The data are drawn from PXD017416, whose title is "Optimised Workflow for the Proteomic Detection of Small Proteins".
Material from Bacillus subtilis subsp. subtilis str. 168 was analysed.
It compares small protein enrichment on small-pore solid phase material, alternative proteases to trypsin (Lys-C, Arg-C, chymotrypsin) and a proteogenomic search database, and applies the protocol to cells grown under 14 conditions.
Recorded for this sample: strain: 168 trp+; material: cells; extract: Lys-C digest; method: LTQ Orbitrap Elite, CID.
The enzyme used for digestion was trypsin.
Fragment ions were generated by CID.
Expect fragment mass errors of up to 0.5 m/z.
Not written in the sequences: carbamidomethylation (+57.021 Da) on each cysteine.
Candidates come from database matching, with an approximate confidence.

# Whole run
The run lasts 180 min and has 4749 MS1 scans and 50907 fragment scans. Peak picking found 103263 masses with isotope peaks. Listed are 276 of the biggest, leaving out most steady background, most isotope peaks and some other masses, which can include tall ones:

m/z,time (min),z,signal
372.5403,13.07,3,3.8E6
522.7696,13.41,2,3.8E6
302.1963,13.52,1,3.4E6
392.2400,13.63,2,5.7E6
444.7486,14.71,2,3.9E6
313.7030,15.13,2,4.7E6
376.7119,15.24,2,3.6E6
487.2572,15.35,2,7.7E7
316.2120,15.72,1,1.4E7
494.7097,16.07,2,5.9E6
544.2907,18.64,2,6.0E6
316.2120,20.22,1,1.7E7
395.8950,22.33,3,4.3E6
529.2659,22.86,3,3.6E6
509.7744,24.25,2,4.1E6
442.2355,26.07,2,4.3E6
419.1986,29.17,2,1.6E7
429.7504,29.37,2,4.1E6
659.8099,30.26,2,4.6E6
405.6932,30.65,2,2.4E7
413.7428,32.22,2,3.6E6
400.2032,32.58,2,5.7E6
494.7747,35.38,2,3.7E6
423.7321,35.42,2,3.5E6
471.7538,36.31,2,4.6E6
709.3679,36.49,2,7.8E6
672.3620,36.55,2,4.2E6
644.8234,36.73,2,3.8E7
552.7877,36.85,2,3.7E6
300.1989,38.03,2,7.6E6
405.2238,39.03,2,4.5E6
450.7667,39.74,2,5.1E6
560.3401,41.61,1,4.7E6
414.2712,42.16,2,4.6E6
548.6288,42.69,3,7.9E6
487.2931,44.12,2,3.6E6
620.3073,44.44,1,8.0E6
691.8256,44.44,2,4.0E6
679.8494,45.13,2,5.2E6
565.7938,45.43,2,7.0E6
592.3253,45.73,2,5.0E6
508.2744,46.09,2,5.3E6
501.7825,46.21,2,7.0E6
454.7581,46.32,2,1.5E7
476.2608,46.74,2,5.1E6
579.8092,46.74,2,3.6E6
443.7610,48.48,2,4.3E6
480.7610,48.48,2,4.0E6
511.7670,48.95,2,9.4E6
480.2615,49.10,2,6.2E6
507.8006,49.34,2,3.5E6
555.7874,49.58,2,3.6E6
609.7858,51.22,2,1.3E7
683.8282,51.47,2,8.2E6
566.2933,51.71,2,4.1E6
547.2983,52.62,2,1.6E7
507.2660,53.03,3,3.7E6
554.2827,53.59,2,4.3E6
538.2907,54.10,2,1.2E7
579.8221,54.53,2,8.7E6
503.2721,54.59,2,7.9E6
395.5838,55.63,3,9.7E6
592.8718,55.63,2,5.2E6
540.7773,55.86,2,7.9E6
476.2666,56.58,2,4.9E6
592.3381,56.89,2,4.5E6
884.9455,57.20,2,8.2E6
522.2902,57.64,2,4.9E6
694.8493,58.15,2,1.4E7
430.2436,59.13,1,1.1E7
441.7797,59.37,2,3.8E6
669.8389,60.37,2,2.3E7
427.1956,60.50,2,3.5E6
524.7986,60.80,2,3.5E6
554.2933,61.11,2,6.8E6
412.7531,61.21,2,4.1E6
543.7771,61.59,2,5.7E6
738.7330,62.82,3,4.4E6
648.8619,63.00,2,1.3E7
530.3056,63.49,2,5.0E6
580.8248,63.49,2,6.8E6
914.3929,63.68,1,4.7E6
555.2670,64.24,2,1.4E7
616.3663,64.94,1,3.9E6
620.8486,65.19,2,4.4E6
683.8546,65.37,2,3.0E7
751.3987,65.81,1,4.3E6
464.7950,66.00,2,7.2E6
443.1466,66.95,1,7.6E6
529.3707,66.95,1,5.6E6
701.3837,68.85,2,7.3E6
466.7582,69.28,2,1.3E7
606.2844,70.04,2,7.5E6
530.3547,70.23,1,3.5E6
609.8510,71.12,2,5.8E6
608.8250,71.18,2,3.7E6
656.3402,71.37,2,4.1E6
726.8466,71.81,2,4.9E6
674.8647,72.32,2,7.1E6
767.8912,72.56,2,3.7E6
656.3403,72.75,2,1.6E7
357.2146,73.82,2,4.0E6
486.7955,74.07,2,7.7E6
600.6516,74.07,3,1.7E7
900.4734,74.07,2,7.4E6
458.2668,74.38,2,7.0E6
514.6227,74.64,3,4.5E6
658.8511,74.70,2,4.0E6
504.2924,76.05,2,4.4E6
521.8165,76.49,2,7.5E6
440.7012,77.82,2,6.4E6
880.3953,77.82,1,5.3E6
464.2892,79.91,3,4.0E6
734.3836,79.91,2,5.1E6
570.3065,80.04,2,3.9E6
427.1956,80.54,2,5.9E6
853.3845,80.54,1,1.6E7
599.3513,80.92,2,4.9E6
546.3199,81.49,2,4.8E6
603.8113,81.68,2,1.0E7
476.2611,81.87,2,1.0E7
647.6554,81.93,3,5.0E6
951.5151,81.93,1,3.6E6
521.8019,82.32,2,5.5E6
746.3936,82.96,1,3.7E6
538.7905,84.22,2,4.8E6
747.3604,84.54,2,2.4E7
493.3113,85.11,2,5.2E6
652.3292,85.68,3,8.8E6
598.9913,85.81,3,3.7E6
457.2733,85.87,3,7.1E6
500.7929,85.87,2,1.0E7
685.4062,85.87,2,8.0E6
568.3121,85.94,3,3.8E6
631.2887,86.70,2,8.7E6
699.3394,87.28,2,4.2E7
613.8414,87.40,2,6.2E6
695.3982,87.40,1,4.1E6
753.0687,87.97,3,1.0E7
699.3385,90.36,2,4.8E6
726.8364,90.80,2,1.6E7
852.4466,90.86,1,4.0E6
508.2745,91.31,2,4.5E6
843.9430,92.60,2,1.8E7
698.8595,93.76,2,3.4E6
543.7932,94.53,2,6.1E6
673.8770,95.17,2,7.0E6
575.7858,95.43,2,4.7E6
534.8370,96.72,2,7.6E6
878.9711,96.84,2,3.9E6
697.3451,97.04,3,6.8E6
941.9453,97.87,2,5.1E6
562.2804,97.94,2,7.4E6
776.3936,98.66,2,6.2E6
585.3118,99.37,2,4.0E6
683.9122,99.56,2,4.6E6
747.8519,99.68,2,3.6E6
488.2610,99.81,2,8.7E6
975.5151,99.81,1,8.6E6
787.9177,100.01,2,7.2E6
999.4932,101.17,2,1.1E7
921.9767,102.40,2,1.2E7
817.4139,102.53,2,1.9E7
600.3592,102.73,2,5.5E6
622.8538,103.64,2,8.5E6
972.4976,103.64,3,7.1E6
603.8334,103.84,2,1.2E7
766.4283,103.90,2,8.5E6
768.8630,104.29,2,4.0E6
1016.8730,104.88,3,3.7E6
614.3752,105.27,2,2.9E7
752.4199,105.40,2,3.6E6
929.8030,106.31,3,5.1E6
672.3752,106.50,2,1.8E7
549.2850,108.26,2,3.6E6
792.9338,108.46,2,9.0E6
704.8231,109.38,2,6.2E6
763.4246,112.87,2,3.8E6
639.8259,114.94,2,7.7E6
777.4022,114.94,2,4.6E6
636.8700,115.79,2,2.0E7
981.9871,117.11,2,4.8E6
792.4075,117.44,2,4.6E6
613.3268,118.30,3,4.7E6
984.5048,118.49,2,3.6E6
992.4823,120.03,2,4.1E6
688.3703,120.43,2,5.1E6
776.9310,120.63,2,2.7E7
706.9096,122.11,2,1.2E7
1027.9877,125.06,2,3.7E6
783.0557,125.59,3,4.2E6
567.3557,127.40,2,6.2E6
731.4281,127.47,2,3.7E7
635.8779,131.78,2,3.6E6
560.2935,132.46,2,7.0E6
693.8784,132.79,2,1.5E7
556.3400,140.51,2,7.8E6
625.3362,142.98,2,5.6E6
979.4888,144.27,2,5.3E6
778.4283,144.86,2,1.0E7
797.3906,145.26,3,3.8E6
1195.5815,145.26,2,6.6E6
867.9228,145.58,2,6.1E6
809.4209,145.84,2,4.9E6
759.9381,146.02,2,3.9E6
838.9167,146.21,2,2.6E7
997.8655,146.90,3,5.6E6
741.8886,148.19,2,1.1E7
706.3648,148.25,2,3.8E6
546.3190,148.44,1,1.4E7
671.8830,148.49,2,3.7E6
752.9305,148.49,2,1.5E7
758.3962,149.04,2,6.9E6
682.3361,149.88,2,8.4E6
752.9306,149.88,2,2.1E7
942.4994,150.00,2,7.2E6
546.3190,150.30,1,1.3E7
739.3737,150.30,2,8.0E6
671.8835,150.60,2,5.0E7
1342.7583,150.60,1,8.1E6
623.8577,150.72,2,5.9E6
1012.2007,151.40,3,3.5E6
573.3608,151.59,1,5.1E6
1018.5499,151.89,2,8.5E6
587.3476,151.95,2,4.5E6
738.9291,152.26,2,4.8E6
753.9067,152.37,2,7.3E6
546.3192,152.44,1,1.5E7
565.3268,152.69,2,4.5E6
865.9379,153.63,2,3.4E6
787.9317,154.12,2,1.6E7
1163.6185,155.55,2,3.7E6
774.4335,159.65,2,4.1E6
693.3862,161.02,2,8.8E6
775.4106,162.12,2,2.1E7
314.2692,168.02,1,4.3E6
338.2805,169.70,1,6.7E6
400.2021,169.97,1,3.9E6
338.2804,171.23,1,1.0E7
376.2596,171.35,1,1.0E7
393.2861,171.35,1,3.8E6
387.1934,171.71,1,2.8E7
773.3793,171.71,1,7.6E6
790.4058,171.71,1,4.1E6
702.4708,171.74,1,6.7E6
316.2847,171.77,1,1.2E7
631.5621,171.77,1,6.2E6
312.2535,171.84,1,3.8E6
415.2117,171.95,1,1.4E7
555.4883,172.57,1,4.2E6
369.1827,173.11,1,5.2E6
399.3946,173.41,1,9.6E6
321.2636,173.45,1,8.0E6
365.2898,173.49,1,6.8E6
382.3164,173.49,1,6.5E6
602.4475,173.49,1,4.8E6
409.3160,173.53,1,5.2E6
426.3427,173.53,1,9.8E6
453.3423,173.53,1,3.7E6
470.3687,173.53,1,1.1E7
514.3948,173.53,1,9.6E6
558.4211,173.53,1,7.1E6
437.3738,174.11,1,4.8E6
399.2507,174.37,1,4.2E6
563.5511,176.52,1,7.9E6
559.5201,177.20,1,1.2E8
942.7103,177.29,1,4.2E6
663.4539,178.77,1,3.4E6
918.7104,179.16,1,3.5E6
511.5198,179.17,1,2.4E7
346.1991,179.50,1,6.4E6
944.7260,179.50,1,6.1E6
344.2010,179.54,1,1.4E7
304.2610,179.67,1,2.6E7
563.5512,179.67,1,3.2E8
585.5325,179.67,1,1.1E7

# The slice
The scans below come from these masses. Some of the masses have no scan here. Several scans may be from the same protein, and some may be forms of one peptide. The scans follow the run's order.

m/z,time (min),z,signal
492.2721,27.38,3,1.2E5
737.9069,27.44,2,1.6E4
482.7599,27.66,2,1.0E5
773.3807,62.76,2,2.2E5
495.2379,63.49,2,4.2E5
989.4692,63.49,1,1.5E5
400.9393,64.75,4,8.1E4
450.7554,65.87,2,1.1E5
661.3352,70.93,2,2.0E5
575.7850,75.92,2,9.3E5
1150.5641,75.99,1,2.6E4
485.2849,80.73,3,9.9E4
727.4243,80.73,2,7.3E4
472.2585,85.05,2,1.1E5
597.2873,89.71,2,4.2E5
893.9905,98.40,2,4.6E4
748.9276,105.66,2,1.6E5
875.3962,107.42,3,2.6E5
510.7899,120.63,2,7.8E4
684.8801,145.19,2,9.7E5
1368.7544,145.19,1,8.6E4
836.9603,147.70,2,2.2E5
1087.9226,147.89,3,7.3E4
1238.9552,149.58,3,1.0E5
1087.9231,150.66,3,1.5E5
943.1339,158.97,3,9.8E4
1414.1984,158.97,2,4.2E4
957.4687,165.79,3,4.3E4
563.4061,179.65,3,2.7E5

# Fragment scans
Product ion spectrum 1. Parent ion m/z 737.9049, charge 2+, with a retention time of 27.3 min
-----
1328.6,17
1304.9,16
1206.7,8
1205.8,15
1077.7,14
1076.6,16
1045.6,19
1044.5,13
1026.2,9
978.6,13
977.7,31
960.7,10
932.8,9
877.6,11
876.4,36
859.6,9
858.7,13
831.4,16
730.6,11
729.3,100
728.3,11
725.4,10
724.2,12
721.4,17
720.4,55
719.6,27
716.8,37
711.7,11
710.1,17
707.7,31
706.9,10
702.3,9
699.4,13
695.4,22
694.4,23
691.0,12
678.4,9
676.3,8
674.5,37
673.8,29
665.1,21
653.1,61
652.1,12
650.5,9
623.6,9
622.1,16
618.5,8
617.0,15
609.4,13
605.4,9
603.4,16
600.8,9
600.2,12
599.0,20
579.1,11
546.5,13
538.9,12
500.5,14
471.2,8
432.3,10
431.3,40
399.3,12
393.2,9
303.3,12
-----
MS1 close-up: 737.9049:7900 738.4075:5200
Peptide: AVVEVTCVADRKK - almost certain
Explained peaks: 431.3 (y3), 546.5 (y4), 716.8 (y6), 876.4 (y7), 977.7 (y8), 1076.6 (y9), 538.9 (y9^2), 1205.8 (y10), 603.4 (y10^2), 1304.9 (y11), 653.1 (y11^2), 702.3 (y12^2), 399.3 (b4), 1044.5 (b10), 1328.6 (b12), 729.3 (precursor-H2O^2), 432.3 (y3 M+1), 978.6 (y8 M+1), 1206.7 (y10 M+1)

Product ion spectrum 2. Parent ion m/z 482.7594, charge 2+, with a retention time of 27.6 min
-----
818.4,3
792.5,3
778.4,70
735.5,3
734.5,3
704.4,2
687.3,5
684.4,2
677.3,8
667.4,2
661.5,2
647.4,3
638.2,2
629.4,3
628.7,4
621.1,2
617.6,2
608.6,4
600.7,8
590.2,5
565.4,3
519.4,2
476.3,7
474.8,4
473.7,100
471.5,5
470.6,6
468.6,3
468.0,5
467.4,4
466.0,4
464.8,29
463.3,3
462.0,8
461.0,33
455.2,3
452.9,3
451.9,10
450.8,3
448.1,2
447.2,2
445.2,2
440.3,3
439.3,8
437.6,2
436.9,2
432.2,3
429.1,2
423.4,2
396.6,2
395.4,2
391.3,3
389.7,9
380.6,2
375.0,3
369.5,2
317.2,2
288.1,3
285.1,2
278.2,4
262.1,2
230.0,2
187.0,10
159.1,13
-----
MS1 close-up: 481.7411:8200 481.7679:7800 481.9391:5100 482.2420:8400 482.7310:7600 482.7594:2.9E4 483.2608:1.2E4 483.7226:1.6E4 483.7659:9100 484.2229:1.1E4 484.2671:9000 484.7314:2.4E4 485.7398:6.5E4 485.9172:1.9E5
Peptide: SVTSQAIMK - almost certain
Explained peaks: 278.2 (y2), 391.3 (y3), 590.2 (y5), 677.3 (y6), 778.4 (y7), 389.7 (y7^2), 439.3 (y8^2), 187.0 (b2), 288.1 (b3), 687.3 (b7), 818.4 (b8), 445.2 (y4-NH3), 159.1 (a2), 473.7 (precursor-H2O^2)

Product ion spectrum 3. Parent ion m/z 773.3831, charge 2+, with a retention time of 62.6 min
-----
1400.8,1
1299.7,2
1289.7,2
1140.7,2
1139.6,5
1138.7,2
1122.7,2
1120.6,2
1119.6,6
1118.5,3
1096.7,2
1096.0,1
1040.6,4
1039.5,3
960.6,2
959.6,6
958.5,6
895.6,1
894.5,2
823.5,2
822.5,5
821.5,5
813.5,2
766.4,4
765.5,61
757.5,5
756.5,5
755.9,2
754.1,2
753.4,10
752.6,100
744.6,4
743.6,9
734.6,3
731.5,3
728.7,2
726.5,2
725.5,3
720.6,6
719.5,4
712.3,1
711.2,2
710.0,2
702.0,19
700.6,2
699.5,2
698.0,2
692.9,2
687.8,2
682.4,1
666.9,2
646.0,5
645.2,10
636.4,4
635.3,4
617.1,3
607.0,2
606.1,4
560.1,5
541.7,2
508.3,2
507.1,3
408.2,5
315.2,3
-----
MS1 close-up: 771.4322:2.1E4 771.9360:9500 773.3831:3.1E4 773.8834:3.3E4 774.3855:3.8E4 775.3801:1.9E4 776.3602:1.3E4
Peptide: (carb)-TIGLCHSVQVCTK - about even
Explained peaks: 408.2 (y3), 507.1 (y4), 635.3 (y5), 821.5 (y7), 958.5 (y8), 1118.5 (y9), 645.2 (y11^2), 315.2 (b3), 725.5 (b6), 1039.5 (b9), 1138.7 (b10)

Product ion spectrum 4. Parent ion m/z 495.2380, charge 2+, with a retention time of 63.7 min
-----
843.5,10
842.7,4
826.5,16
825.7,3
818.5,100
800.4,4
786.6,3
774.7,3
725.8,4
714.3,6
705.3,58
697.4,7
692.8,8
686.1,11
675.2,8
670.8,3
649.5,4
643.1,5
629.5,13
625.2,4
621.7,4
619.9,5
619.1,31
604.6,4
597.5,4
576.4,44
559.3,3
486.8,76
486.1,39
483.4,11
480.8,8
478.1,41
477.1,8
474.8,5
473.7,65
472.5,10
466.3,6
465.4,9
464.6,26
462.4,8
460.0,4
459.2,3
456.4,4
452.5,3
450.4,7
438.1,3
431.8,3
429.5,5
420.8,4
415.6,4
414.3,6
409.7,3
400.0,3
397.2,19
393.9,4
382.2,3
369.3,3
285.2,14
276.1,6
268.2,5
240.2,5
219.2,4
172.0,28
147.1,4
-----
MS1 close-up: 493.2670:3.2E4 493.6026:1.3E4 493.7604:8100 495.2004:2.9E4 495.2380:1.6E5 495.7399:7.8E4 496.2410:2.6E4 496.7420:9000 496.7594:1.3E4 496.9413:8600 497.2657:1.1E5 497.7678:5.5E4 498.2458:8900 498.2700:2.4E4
Peptide: (carb)-QIENWEK - highly likely
Explained peaks: 147.1 (y1), 276.1 (y2), 462.4 (y3), 576.4 (y4), 705.3 (y5), 818.5 (y6), 172.0 (b1), 285.2 (b2), 414.3 (b3), 714.3 (b5), 843.5 (b6), 559.3 (y4-NH3), 800.4 (y6-H2O), 268.2 (b2-NH3), 397.2 (b3-NH3), 697.4 (b5-NH3), 826.5 (b6-NH3), 486.1 (precursor-H2O^2)

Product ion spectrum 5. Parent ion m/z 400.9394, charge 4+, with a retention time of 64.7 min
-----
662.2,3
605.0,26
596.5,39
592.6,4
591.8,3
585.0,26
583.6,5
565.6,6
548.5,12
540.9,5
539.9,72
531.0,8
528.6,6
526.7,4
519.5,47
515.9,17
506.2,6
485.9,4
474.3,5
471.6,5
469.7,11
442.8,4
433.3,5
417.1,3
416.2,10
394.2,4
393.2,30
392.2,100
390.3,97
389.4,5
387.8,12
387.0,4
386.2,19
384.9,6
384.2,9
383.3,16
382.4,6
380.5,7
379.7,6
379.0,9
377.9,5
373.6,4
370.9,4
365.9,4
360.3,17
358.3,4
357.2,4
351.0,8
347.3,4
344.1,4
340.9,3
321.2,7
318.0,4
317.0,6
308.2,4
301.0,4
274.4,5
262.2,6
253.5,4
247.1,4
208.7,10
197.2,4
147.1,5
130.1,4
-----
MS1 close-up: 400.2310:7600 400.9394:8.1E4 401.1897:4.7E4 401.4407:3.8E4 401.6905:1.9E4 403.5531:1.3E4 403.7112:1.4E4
Peptide: (carb)-HHDMVRFELMDK - highly likely
Explained peaks: 147.1 (y1), 262.2 (y2), 506.2 (y4), 469.7 (y7^2), 519.5 (y8^2), 585.0 (y9^2), 390.3 (y9^3), 433.3 (b3), 548.5 (b8^2), 605.0 (b9^2)

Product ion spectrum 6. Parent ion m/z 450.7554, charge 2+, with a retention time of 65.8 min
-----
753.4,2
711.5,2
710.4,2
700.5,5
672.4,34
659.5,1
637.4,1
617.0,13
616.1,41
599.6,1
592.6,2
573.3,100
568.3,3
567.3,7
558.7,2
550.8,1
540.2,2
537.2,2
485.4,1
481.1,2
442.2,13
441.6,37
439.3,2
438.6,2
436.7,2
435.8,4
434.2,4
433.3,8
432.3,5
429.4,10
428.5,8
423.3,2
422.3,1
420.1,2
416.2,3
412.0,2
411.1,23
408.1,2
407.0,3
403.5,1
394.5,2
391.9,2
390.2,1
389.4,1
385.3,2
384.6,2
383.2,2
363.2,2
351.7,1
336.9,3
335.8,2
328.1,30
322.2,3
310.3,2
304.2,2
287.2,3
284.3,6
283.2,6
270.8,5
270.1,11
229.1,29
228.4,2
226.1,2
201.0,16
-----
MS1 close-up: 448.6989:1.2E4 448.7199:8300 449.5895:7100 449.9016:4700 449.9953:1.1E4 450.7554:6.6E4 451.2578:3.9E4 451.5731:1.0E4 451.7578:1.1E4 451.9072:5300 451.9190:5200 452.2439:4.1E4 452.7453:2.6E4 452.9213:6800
Peptide: no peptide assigned

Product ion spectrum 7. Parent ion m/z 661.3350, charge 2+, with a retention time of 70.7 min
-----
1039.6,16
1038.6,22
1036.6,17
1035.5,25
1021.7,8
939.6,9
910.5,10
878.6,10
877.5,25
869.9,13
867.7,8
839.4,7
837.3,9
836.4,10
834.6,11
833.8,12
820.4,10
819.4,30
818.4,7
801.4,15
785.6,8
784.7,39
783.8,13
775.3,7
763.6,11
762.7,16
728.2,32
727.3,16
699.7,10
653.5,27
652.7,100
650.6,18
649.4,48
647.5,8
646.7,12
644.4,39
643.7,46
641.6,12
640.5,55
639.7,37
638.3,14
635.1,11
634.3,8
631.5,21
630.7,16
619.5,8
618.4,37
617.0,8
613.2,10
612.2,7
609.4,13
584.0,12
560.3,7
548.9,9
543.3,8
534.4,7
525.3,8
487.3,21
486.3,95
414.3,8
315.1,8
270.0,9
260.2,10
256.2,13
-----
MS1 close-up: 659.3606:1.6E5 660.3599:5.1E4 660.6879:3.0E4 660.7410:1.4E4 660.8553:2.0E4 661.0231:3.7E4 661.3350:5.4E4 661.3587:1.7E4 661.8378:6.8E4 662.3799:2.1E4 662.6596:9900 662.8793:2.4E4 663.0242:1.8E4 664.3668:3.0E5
Peptide: K(carb)DGTDLYPEIK - about even; or (carb)-KDGTDLYPEIK - less likely
Localization is not certain.
Explained peaks (first sequence): 260.2 (y2), 486.3 (y4), 649.4 (y5), 877.5 (y7), 1035.5 (y9), 560.3 (b5), 836.4 (b7), 543.3 (b5-NH3), 818.4 (b7-H2O), 819.4 (b7-NH3), 652.7 (precursor-H2O^2), 487.3 (y4 M+1), 650.6 (y5 M+1), 820.4 (b7-NH3 M+1), 878.6 (y7 M+1), 1036.6 (y9 M+1)

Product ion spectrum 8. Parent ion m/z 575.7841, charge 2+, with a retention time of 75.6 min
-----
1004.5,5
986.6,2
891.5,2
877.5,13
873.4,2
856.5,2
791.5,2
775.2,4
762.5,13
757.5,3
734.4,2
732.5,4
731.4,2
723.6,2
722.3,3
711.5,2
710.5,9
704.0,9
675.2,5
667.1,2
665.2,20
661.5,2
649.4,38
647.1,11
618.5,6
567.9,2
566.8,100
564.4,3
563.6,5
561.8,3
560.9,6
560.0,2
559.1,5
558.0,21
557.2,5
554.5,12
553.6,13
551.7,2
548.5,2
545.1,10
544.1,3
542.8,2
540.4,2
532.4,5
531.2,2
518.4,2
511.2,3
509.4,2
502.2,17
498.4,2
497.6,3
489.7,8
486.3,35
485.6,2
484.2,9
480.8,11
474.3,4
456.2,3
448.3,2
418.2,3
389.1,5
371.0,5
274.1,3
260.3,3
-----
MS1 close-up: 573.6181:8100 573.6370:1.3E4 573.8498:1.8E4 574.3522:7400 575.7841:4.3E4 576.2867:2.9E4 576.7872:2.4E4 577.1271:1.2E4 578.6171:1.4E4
Peptide: DGTDLYPEIK - almost certain
Explained peaks: 260.3 (y2), 486.3 (y4), 649.4 (y5), 762.5 (y6), 877.5 (y7), 489.7 (y8^2), 518.4 (y9^2), 274.1 (b3), 389.1 (b4), 502.2 (b5), 665.2 (b6), 891.5 (b8), 1004.5 (b9), 480.8 (y8-H2O^2), 371.0 (b4-H2O), 484.2 (b5-H2O), 873.4 (b8-H2O), 986.6 (b9-H2O), 474.3 (a5), 566.8 (precursor-H2O^2)

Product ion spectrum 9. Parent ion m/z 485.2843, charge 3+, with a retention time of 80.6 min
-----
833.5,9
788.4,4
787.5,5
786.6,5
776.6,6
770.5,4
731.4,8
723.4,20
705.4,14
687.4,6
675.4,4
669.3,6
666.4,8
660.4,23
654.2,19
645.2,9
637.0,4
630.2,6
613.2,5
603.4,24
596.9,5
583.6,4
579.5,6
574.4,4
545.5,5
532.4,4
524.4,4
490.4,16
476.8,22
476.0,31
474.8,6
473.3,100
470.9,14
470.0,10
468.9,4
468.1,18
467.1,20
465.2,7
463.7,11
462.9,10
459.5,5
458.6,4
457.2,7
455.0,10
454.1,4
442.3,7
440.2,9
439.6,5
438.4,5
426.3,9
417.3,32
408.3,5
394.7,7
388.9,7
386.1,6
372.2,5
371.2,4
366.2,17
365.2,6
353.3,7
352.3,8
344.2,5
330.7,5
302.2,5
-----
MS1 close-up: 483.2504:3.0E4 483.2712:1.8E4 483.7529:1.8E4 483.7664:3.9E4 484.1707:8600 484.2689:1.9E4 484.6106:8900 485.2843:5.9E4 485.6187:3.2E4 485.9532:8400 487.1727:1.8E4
Peptide: KITFIGAGSTIFAK - almost certain
Explained peaks: 365.2 (y3), 579.5 (y5), 666.4 (y6), 723.4 (y7), 426.3 (y9^2), 490.4 (b4), 603.4 (b5), 660.4 (b6), 731.4 (b7), 366.2 (b7^2), 705.4 (y7-H2O), 417.3 (y9-H2O^2), 473.3 (b4-NH3), 770.5 (b8-H2O)

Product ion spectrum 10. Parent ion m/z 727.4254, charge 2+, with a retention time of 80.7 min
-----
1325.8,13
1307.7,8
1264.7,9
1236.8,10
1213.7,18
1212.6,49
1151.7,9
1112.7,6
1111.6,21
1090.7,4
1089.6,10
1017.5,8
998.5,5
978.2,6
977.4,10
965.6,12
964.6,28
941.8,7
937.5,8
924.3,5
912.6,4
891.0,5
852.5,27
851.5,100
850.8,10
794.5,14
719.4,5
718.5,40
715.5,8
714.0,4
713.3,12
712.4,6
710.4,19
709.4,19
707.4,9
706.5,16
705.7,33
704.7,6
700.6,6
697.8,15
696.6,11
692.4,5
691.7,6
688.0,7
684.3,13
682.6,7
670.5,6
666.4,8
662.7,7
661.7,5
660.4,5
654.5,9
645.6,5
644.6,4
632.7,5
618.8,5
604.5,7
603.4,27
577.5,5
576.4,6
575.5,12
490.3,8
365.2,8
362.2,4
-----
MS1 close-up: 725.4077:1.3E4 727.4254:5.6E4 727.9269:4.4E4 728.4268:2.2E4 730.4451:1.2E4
Same neutral mass as scan 9, in a different charge state and at about the same time. The peaks in common include that scan's b4, b5, b6, y3 and y6.
Peptide: KITFIGAGSTIFAK - almost certain
Explained peaks: 365.2 (y3), 666.4 (y6), 794.5 (y8), 851.5 (y9), 964.6 (y10), 1111.6 (y11), 1212.6 (y12), 1325.8 (y13), 490.3 (b4), 603.4 (b5), 660.4 (b6), 1089.6 (b11), 1236.8 (b12), 1307.7 (b13), 575.5 (a5), 654.5 (b13^2 or y13-H2O^2), 718.5 (precursor-H2O^2), 604.5 (b5 M+1), 852.5 (y9 M+1), 965.6 (y10 M+1), 1090.7 (b11 M+1), 1112.7 (y11 M+1), 1213.7 (y12 M+1)

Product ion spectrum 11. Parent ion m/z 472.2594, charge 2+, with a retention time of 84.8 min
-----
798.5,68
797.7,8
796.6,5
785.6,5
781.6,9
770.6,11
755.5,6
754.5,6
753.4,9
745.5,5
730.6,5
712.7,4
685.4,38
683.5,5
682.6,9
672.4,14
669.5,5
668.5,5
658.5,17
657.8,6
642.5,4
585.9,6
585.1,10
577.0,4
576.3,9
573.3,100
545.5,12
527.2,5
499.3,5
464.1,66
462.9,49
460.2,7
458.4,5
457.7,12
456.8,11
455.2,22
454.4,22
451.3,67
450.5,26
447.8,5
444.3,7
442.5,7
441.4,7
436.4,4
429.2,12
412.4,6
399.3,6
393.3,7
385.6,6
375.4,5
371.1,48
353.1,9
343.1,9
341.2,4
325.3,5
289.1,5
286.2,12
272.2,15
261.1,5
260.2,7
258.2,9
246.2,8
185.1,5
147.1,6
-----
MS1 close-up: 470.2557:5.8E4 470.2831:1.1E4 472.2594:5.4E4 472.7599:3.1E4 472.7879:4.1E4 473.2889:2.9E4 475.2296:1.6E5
Peptide: (carb)-DLVPLSEK - highly likely
Explained peaks: 147.1 (y1), 573.3 (y5), 672.4 (y6), 785.6 (y7), 272.2 (b2), 371.1 (b3), 668.5 (b6), 258.2 (y2-H2O), 458.4 (y4-H2O), 353.1 (b3-H2O), 343.1 (a3), 462.9 (precursor-H2O^2), 464.1 (precursor-NH3^2)

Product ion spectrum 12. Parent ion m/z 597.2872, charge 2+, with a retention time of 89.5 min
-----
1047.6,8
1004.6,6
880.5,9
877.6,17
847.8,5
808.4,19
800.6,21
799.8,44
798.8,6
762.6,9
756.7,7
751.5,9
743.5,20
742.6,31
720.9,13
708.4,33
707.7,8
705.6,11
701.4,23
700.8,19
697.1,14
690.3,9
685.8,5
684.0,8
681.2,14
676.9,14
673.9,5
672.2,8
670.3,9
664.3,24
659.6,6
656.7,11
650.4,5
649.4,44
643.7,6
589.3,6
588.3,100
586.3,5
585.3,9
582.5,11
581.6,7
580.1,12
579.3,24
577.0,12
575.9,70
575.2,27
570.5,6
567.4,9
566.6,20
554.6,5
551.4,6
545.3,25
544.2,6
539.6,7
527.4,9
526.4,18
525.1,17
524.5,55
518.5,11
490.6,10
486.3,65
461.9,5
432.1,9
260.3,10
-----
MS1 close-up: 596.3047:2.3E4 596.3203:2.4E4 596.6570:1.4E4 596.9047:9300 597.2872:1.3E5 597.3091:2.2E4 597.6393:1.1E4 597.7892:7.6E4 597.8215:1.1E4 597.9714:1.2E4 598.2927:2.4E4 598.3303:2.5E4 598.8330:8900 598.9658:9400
Relative to scan 8, the neutral mass is about 43.01 Da heavier. Recurring here: that scan's y2, y4, y5, y6, y7 and y9^2. Moved by the same mass: scan 8's b4 to 432.1, b5 to 545.3, b6 to 708.4, b9 to 1047.6.
Peptide: (carb)-DGTDLYPEIK - about even
Explained peaks: 260.3 (y2), 486.3 (y4), 649.4 (y5), 762.6 (y6), 877.6 (y7), 518.5 (y9^2), 432.1 (b4), 545.3 (b5), 708.4 (b6), 1047.6 (b9), 690.3 (b6-H2O), 588.3 (precursor-H2O^2), 650.4 (y5 M+1)

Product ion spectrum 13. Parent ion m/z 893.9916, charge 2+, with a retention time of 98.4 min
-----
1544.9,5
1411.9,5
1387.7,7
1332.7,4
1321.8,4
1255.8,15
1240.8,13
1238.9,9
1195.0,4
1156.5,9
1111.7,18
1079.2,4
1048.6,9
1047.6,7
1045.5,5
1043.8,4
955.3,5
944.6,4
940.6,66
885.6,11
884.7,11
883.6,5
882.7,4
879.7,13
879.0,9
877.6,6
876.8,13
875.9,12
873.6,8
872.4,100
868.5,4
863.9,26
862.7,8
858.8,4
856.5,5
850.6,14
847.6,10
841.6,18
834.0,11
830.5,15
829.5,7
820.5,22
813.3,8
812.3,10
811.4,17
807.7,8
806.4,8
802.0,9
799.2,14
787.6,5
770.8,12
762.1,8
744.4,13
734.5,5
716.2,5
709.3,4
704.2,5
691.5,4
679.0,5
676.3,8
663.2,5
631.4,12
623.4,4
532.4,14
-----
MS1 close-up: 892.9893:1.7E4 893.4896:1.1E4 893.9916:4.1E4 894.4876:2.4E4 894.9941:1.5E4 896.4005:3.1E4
Peptide: LANTFEK(carb)PVLVREVE - highly likely
Explained peaks: 532.4 (y4), 631.4 (y5), 744.4 (y6), 940.6 (y8), 1111.7 (y9), 1240.8 (y10), 1387.7 (y11), 802.0 (y13^2), 676.3 (b6), 847.6 (b7), 944.6 (b8), 1255.8 (b11), 1411.9 (b12), 829.5 (b7-H2O), 830.5 (b7-NH3)

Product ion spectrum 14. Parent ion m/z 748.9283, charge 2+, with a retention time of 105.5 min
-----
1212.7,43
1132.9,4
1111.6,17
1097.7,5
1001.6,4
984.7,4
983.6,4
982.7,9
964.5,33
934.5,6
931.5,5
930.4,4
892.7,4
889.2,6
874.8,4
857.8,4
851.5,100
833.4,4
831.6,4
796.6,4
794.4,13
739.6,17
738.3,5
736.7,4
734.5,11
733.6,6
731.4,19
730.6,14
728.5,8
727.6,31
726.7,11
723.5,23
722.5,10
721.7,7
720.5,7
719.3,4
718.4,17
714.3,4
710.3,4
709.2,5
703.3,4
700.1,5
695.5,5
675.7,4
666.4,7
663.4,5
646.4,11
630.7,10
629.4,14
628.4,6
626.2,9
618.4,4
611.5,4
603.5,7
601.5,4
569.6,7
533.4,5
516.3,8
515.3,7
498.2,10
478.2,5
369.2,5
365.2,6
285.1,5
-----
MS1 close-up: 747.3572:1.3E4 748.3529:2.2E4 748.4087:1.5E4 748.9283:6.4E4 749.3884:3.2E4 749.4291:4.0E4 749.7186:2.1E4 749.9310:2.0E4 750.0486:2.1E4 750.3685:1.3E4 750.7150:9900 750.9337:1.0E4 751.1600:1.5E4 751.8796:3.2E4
Compared with scan 10, the neutral mass is about 43.01 Da heavier. Shared peaks include scan 10's y3, y6, y8, y9, y10, y11 and y12. Shifted by that mass: that scan's b4 to 533.4, b5 to 646.4, b6 to 703.3.
Peptide: (carb)-KITFIGAGSTIFAK - more likely than not; or K(carb)ITFIGAGSTIFAK - less likely
Localization is not certain.
Explained peaks (first sequence): 365.2 (y3), 478.2 (y4), 666.4 (y6), 723.5 (y7), 794.4 (y8), 851.5 (y9), 964.5 (y10), 1111.6 (y11), 1212.7 (y12), 663.4 (y13^2), 285.1 (b2), 533.4 (b4), 646.4 (b5), 703.3 (b6), 831.6 (b8), 833.4 (y9-H2O), 369.2 (b3-NH3), 515.3 (b4-H2O), 516.3 (b4-NH3), 628.4 (b5-H2O), 629.4 (b5-NH3), 1001.6 (b10-H2O), 618.4 (a5)

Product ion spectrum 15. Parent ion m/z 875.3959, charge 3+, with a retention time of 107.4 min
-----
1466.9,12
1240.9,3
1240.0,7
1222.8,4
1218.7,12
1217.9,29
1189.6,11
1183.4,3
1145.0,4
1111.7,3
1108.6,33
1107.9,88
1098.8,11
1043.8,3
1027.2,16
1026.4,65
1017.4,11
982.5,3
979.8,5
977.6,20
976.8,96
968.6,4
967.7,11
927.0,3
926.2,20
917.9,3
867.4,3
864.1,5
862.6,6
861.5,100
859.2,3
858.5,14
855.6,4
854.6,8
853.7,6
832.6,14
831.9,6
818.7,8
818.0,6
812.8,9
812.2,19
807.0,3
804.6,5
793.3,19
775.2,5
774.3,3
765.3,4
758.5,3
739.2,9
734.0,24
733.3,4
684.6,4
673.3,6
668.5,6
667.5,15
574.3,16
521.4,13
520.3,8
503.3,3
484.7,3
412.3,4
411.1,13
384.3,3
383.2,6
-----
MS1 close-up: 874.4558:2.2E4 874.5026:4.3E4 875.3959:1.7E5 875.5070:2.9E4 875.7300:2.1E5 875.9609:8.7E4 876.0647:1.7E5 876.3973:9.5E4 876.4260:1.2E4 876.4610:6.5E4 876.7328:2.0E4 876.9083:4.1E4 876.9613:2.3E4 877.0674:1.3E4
Peptide: (carb)-FGYYVTESSEHNAEYHPYFIK - highly likely
Explained peaks: 667.5 (y5), 804.6 (y6), 967.7 (y7), 818.0 (y13^2), 861.5 (y14^2), 926.2 (y15^2), 976.8 (y16^2), 1026.4 (y17^2), 1107.9 (y18^2), 793.3 (y19^3), 1217.9 (y20^2), 812.2 (y20^3), 411.1 (b3), 574.3 (b4), 673.3 (b5), 1098.8 (y18-H2O^2), 383.2 (a3), 1017.4 (y17-H2O^2 or y17-NH3^2), 412.3 (b3 M+1), 668.5 (y5 M+1), 968.6 (y7 M+1)

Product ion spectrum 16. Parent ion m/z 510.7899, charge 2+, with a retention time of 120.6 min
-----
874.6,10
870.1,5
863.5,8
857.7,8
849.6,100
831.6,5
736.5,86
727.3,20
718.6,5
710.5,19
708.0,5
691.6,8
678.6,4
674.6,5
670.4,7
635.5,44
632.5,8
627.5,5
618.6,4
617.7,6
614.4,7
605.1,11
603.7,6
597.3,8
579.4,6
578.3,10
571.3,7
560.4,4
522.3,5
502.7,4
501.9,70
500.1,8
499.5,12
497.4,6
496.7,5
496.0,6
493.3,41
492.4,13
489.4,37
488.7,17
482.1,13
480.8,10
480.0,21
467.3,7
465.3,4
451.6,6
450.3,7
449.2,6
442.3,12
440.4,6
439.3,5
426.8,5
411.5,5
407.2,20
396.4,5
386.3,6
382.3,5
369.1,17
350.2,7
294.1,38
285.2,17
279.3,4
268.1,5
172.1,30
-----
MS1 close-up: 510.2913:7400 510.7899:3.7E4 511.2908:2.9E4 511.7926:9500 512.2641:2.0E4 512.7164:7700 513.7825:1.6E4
Peptide: (carb)-QITEVLFK - highly likely
Explained peaks: 294.1 (y2), 407.2 (y3), 635.5 (y5), 736.5 (y6), 849.6 (y7), 172.1 (b1), 285.2 (b2), 386.3 (b3), 614.4 (b5), 727.3 (b6), 874.6 (b7), 831.6 (y7-H2O), 268.1 (b2-NH3), 497.4 (b4-H2O), 597.3 (b5-NH3), 710.5 (b6-NH3), 369.1 (b3-NH3 or y6^2), 501.9 (precursor-H2O^2)

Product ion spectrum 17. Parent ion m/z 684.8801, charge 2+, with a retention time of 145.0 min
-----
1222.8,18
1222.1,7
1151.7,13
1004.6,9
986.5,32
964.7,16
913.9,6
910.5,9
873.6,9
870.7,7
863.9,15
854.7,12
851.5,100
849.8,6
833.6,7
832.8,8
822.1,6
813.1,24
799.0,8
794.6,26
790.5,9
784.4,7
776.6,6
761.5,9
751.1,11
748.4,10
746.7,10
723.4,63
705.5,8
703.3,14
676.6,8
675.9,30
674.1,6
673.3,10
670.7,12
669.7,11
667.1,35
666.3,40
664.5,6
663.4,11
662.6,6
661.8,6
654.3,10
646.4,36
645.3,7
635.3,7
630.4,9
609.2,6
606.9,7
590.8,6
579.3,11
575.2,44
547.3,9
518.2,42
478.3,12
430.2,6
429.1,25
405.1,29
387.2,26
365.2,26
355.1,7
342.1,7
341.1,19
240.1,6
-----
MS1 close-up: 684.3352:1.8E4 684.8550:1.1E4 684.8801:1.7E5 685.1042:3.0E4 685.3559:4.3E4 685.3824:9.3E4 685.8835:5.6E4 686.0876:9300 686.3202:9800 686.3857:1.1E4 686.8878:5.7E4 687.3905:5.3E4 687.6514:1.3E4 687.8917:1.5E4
Against scan 9, this peptide measures about 85.09 Da lighter. Recurring here: that scan's y3, y5, y6 and y7. Shifted by that mass: scan 9's b4 to 405.1 (b3 here), b5 to 518.2 (b4 here), b6 to 575.2 (b5 here), b7 to 646.4 (b6 here).
Peptide: (carb)-ITFIGAGSTIFAK - highly likely
Explained peaks: 365.2 (y3), 478.3 (y4), 579.3 (y5), 666.3 (y6), 723.4 (y7), 794.6 (y8), 851.5 (y9), 964.7 (y10), 606.9 (y12^2), 405.1 (b3), 518.2 (b4), 575.2 (b5), 646.4 (b6), 703.3 (b7), 790.5 (b8), 1004.6 (b10), 1151.7 (b11), 1222.8 (b12), 705.5 (y7-H2O), 776.6 (y8-H2O), 240.1 (b2-H2O), 387.2 (b3-H2O), 873.6 (b9-H2O), 986.5 (b10-H2O), 547.3 (a5), 675.9 (precursor-H2O^2)

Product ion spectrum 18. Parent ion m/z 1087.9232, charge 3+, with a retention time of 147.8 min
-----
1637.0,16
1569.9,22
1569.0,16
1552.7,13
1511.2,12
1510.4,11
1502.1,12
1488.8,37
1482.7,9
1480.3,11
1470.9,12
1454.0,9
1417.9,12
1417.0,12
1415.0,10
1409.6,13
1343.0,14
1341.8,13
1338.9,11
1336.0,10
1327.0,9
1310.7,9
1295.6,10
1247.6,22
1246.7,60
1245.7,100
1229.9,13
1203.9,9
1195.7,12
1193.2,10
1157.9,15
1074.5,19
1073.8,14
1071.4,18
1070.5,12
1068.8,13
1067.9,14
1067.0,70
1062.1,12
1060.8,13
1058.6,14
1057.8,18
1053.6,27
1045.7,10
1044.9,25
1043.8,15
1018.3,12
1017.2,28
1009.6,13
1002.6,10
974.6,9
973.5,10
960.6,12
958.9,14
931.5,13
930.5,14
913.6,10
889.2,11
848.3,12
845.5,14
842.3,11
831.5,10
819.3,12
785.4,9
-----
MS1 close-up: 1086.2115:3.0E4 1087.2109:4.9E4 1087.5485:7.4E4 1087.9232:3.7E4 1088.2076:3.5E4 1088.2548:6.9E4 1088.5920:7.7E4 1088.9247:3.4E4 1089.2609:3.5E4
Peptide: LALQNAGYVINAIQVGGYK(carb)PSTVIDFEIPK - about even
Explained peaks: 960.6 (y8), 1245.7 (y11), 1417.0 (y12), 1637.0 (y14), 831.5 (b8), 930.5 (b9), 1043.8 (b10), 1341.8 (b13), 1569.0 (b15), 842.3 (b17^2), 1057.8 (b20^2), 1157.9 (b11 or y21-H2O^2), 1246.7 (y11 M+1), 1417.9 (y12 M+1)

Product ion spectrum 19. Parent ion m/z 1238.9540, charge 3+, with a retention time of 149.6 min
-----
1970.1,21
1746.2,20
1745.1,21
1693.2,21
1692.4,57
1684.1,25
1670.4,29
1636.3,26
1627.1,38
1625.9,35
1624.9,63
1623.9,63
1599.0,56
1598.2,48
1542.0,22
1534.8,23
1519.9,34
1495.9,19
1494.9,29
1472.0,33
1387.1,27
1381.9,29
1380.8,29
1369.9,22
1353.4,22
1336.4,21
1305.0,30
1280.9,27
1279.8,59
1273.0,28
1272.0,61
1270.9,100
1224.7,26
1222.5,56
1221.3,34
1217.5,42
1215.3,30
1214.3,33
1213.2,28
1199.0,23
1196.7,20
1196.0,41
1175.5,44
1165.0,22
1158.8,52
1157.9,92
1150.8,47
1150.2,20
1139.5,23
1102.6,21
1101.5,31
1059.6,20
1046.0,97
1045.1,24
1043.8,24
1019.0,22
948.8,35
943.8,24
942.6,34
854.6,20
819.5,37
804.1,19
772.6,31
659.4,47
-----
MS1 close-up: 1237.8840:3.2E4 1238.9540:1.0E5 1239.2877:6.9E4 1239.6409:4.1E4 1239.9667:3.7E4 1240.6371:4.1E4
Peptide: EYGSRIIEAMETNEPFTFGGN(deam)VLNTGLITNLPSK with an M+1 precursor - more likely than not; or EYGSRIIEAMETN(deam)EPFTFGGNVLNTGLITNLPSK with an M+1 precursor - less likely; or EYGSRIIEAMETNEPFTFGGNVLN(deam)TGLITNLPSK with an M+1 precursor - less likely
Explained peaks (first sequence): 659.4 (y6), 772.6 (y7), 942.6 (y9), 1043.8 (y10), 1157.9 (y11), 1270.9 (y12), 1369.9 (y13), 1542.0 (y15), 1599.0 (y16), 1046.0 (y20^2), 1196.0 (y33^3), 819.5 (b7), 948.8 (b8), 1150.8 (b10), 1279.8 (b11), 1380.8 (b12), 1494.9 (b13), 1623.9 (b14), 1222.5 (b22^2), 1336.4 (b24^2), 1387.1 (b25^2), 1472.0 (b27^2), 1692.4 (b31^2), 1627.1 (b30-H2O^2), 943.8 (y9 M+1), 1158.8 (y11 M+1), 1272.0 (y12 M+1), 1280.9 (b11 M+1), 1381.9 (b12 M+1), 1495.9 (b13 M+1), 1624.9 (b14 M+1)

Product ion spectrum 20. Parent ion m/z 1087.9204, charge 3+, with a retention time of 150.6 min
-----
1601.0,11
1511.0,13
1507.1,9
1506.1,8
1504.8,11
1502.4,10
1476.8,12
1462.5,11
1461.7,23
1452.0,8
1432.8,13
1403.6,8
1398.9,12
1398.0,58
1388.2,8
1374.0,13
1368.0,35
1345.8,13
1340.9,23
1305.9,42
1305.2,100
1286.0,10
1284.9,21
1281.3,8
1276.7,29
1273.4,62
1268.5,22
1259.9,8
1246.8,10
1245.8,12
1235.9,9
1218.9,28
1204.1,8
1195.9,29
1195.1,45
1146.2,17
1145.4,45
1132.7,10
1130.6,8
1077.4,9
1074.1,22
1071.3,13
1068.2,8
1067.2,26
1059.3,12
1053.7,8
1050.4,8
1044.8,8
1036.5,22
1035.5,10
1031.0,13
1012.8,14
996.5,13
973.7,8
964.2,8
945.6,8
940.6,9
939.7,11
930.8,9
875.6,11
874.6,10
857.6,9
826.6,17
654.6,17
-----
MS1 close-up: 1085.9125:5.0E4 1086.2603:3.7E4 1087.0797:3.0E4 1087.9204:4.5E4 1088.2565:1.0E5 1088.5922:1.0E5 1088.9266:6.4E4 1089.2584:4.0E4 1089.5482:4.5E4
Peptide: (carb)-LALQNAGYVINAIQVGGYKPSTVIDFEIPK - less likely
Explained peaks: 1245.8 (y11), 1374.0 (y12), 875.6 (y16^2), 939.7 (y17^2), 996.5 (y18^2), 1145.4 (y21^2), 1195.1 (y22^2), 1276.7 (y23^2), 1461.7 (y27^2), 874.6 (b8), 973.7 (b9), 1044.8 (y9-NH3), 1130.6 (y10-H2O), 1246.8 (y11 M+1)

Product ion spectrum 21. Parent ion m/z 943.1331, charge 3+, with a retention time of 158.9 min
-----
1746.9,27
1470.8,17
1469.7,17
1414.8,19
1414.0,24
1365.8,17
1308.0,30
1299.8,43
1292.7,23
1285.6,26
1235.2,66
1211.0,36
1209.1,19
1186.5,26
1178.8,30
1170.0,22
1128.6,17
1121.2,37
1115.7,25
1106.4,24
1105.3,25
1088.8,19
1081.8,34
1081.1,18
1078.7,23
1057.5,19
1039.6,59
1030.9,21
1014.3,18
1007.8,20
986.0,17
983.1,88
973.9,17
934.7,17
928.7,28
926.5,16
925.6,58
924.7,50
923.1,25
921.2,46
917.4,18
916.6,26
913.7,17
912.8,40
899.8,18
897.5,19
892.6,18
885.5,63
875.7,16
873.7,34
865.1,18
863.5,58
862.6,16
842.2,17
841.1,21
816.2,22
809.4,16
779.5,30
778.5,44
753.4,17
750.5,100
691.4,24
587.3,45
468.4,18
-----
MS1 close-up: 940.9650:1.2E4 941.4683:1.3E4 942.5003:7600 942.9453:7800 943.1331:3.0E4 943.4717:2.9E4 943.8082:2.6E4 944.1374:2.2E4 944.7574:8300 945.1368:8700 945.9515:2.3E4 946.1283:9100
Peptide: NVLGDCLLTEALNGFEFALYDIDPK - almost certain
Explained peaks: 587.3 (y5), 750.5 (y6), 863.5 (y7), 934.7 (y8), 1081.8 (y9), 1211.0 (y10), 921.2 (y16^2), 1308.0 (y23^2), 885.5 (b8), 1115.7 (b10), 1186.5 (b11), 1299.8 (b12), 1414.0 (b13), 1470.8 (b14), 809.4 (b15^2), 1746.9 (b16), 873.7 (b16^2), 983.1 (b18^2), 1039.6 (b19^2), 1121.2 (b20^2), 1178.8 (b21^2), 1235.2 (b22^2), 1292.7 (b23^2), 916.6 (y8-H2O), 865.1 (b16-H2O^2), 917.4 (y8-H2O M+1)

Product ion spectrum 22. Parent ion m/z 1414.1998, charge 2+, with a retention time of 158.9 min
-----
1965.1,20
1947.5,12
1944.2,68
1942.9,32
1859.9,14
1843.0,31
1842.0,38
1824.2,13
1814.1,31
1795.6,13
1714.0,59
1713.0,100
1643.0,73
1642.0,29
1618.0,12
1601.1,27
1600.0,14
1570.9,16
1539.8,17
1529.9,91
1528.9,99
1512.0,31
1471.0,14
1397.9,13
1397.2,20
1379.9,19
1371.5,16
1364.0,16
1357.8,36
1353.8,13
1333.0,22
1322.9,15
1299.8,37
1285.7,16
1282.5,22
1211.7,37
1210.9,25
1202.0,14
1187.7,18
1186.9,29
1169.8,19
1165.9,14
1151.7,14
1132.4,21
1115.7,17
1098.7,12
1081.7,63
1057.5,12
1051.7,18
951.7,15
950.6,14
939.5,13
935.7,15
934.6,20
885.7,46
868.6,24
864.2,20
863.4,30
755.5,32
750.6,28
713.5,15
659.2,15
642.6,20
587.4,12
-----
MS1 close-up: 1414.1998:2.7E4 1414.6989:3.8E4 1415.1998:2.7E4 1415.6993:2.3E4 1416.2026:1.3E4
The same neutral mass as scan 21, in a different charge state and at about the same time. Shared peaks include that scan's b10, b12, b14, y5, y6, y8, y9 and y10.
Peptide: NVLGDCLLTEALNGFEFALYDIDPK - almost certain
Explained peaks: 587.4 (y5), 750.6 (y6), 934.6 (y8), 1081.7 (y9), 1210.9 (y10), 1357.8 (y11), 1528.9 (y13), 1642.0 (y14), 1713.0 (y15), 1842.0 (y16), 1942.9 (y17), 885.7 (b8), 1115.7 (b10), 1299.8 (b12), 1471.0 (b14), 1618.0 (b15), 1965.1 (b18), 1397.9 (y12-NH3), 755.5 (b7-NH3), 868.6 (b8-NH3), 1098.7 (b10-NH3), 1169.8 (b11-NH3), 1600.0 (b15-H2O), 935.7 (y8 M+1), 1529.9 (y13 M+1), 1714.0 (y15 M+1), 1843.0 (y16 M+1)

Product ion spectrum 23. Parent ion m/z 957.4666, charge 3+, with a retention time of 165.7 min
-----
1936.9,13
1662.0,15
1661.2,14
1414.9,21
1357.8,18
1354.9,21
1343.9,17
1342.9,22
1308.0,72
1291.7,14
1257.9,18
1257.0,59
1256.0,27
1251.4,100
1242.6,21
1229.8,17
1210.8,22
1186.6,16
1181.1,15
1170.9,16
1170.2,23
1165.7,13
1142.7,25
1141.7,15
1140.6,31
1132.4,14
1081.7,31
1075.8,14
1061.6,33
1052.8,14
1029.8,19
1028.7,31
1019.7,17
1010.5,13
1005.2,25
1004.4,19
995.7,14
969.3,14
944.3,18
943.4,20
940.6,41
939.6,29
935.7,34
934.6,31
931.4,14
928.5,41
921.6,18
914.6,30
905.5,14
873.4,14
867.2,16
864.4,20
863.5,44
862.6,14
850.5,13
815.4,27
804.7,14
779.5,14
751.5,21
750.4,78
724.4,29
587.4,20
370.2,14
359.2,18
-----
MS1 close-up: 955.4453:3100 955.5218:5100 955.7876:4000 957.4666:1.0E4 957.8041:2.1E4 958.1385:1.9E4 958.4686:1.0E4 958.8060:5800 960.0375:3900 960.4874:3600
Compared with scan 22, this peptide measures about 42.99 Da heavier. Shared peaks include scan 22's y5, y6, y8, y9, y10 and y11. Shifted by that mass: scan 22's b8 to 928.5, b12 to 1342.9.
Peptide: (carb)-NVLGDCLLTEALNGFEFALYDIDPK - more likely than not
Explained peaks: 359.2 (y3), 587.4 (y5), 750.4 (y6), 863.5 (y7), 934.6 (y8), 1081.7 (y9), 1210.8 (y10), 1357.8 (y11), 1414.9 (y12), 921.6 (y16^2), 1028.7 (y18^2), 1251.4 (y22^2), 1308.0 (y23^2), 370.2 (b3), 815.4 (b7), 928.5 (b8), 1229.8 (b11), 1342.9 (b12), 1936.9 (b17), 969.3 (b17^2), 1004.4 (b18^2), 1142.7 (b20^2), 1257.0 (b22^2), 1019.7 (y18-H2O^2), 1140.6 (b10-H2O), 995.7 (b18-H2O^2), 751.5 (y6 M+1), 864.4 (y7 M+1), 1141.7 (b10-H2O M+1), 1343.9 (b12 M+1)

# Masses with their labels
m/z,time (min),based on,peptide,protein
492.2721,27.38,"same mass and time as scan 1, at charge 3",AVVEVTCVADRKK,melA
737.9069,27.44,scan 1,AVVEVTCVADRKK,melA
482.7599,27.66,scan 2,SVTSQAIMK,oppD
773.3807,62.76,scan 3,(carb)-TIGLCHSVQVCTK (only a guess),"melA, if the peptide is right"
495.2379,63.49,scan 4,(carb)-QIENWEK,melA
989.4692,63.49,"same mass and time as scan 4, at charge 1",(carb)-QIENWEK,melA
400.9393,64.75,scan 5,(carb)-HHDMVRFELMDK,melA
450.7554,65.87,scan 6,no label,-
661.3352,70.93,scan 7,K(carb)DGTDLYPEIK (site uncertain),melA
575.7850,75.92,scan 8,DGTDLYPEIK,melA
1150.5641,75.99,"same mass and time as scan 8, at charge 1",DGTDLYPEIK,melA
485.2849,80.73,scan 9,KITFIGAGSTIFAK,melA
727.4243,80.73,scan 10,KITFIGAGSTIFAK,melA
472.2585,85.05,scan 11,(carb)-DLVPLSEK,oppD
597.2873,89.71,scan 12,(carb)-DGTDLYPEIK (uncertain),"melA, if the peptide is right"
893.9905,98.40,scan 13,LANTFEK(carb)PVLVREVE,oppD
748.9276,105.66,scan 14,(carb)-KITFIGAGSTIFAK (site uncertain),melA
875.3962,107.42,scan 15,(carb)-FGYYVTESSEHNAEYHPYFIK,melA
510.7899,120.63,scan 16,(carb)-QITEVLFK,oppD
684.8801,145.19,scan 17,(carb)-ITFIGAGSTIFAK,melA
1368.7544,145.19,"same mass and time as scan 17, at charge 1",(carb)-ITFIGAGSTIFAK,melA
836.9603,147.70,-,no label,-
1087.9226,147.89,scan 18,LALQNAGYVINAIQVGGYK(carb)PSTVIDFEIPK (only a guess),"melA, if the peptide is right"
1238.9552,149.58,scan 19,EYGSRIIEAMETNEPFTFGGN(deam)VLNTGLITNLPSK with an M+1 precursor (uncertain),melA
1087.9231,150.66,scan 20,(carb)-LALQNAGYVINAIQVGGYKPSTVIDFEIPK (only a guess),"melA, if the peptide is right"
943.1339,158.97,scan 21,NVLGDCLLTEALNGFEFALYDIDPK,melA
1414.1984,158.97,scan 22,NVLGDCLLTEALNGFEFALYDIDPK,melA
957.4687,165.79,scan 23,(carb)-NVLGDCLLTEALNGFEFALYDIDPK (uncertain),"melA, if the peptide is right"
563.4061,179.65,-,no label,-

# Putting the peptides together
- Scans 1, 4, 5, 7, 8, 9, 10, 14, 15, 17, 19, 21 and 22: 10 peptides of Alpha-galactosidase (melA, O34645). These scans cover residues 3-41, 208-218, 229-261, 285-291 and 309-355 of its 432 residues. Scans 3, 12, 18, 20 and 23 may belong here too.
- Scans 2, 11, 13 and 16: 4 peptides of Oligopeptide transport ATP-binding protein OppD (oppD, P24136). These scans cover residues 51-59, 79-86, 116-123 and 344-358 of its 358 residues.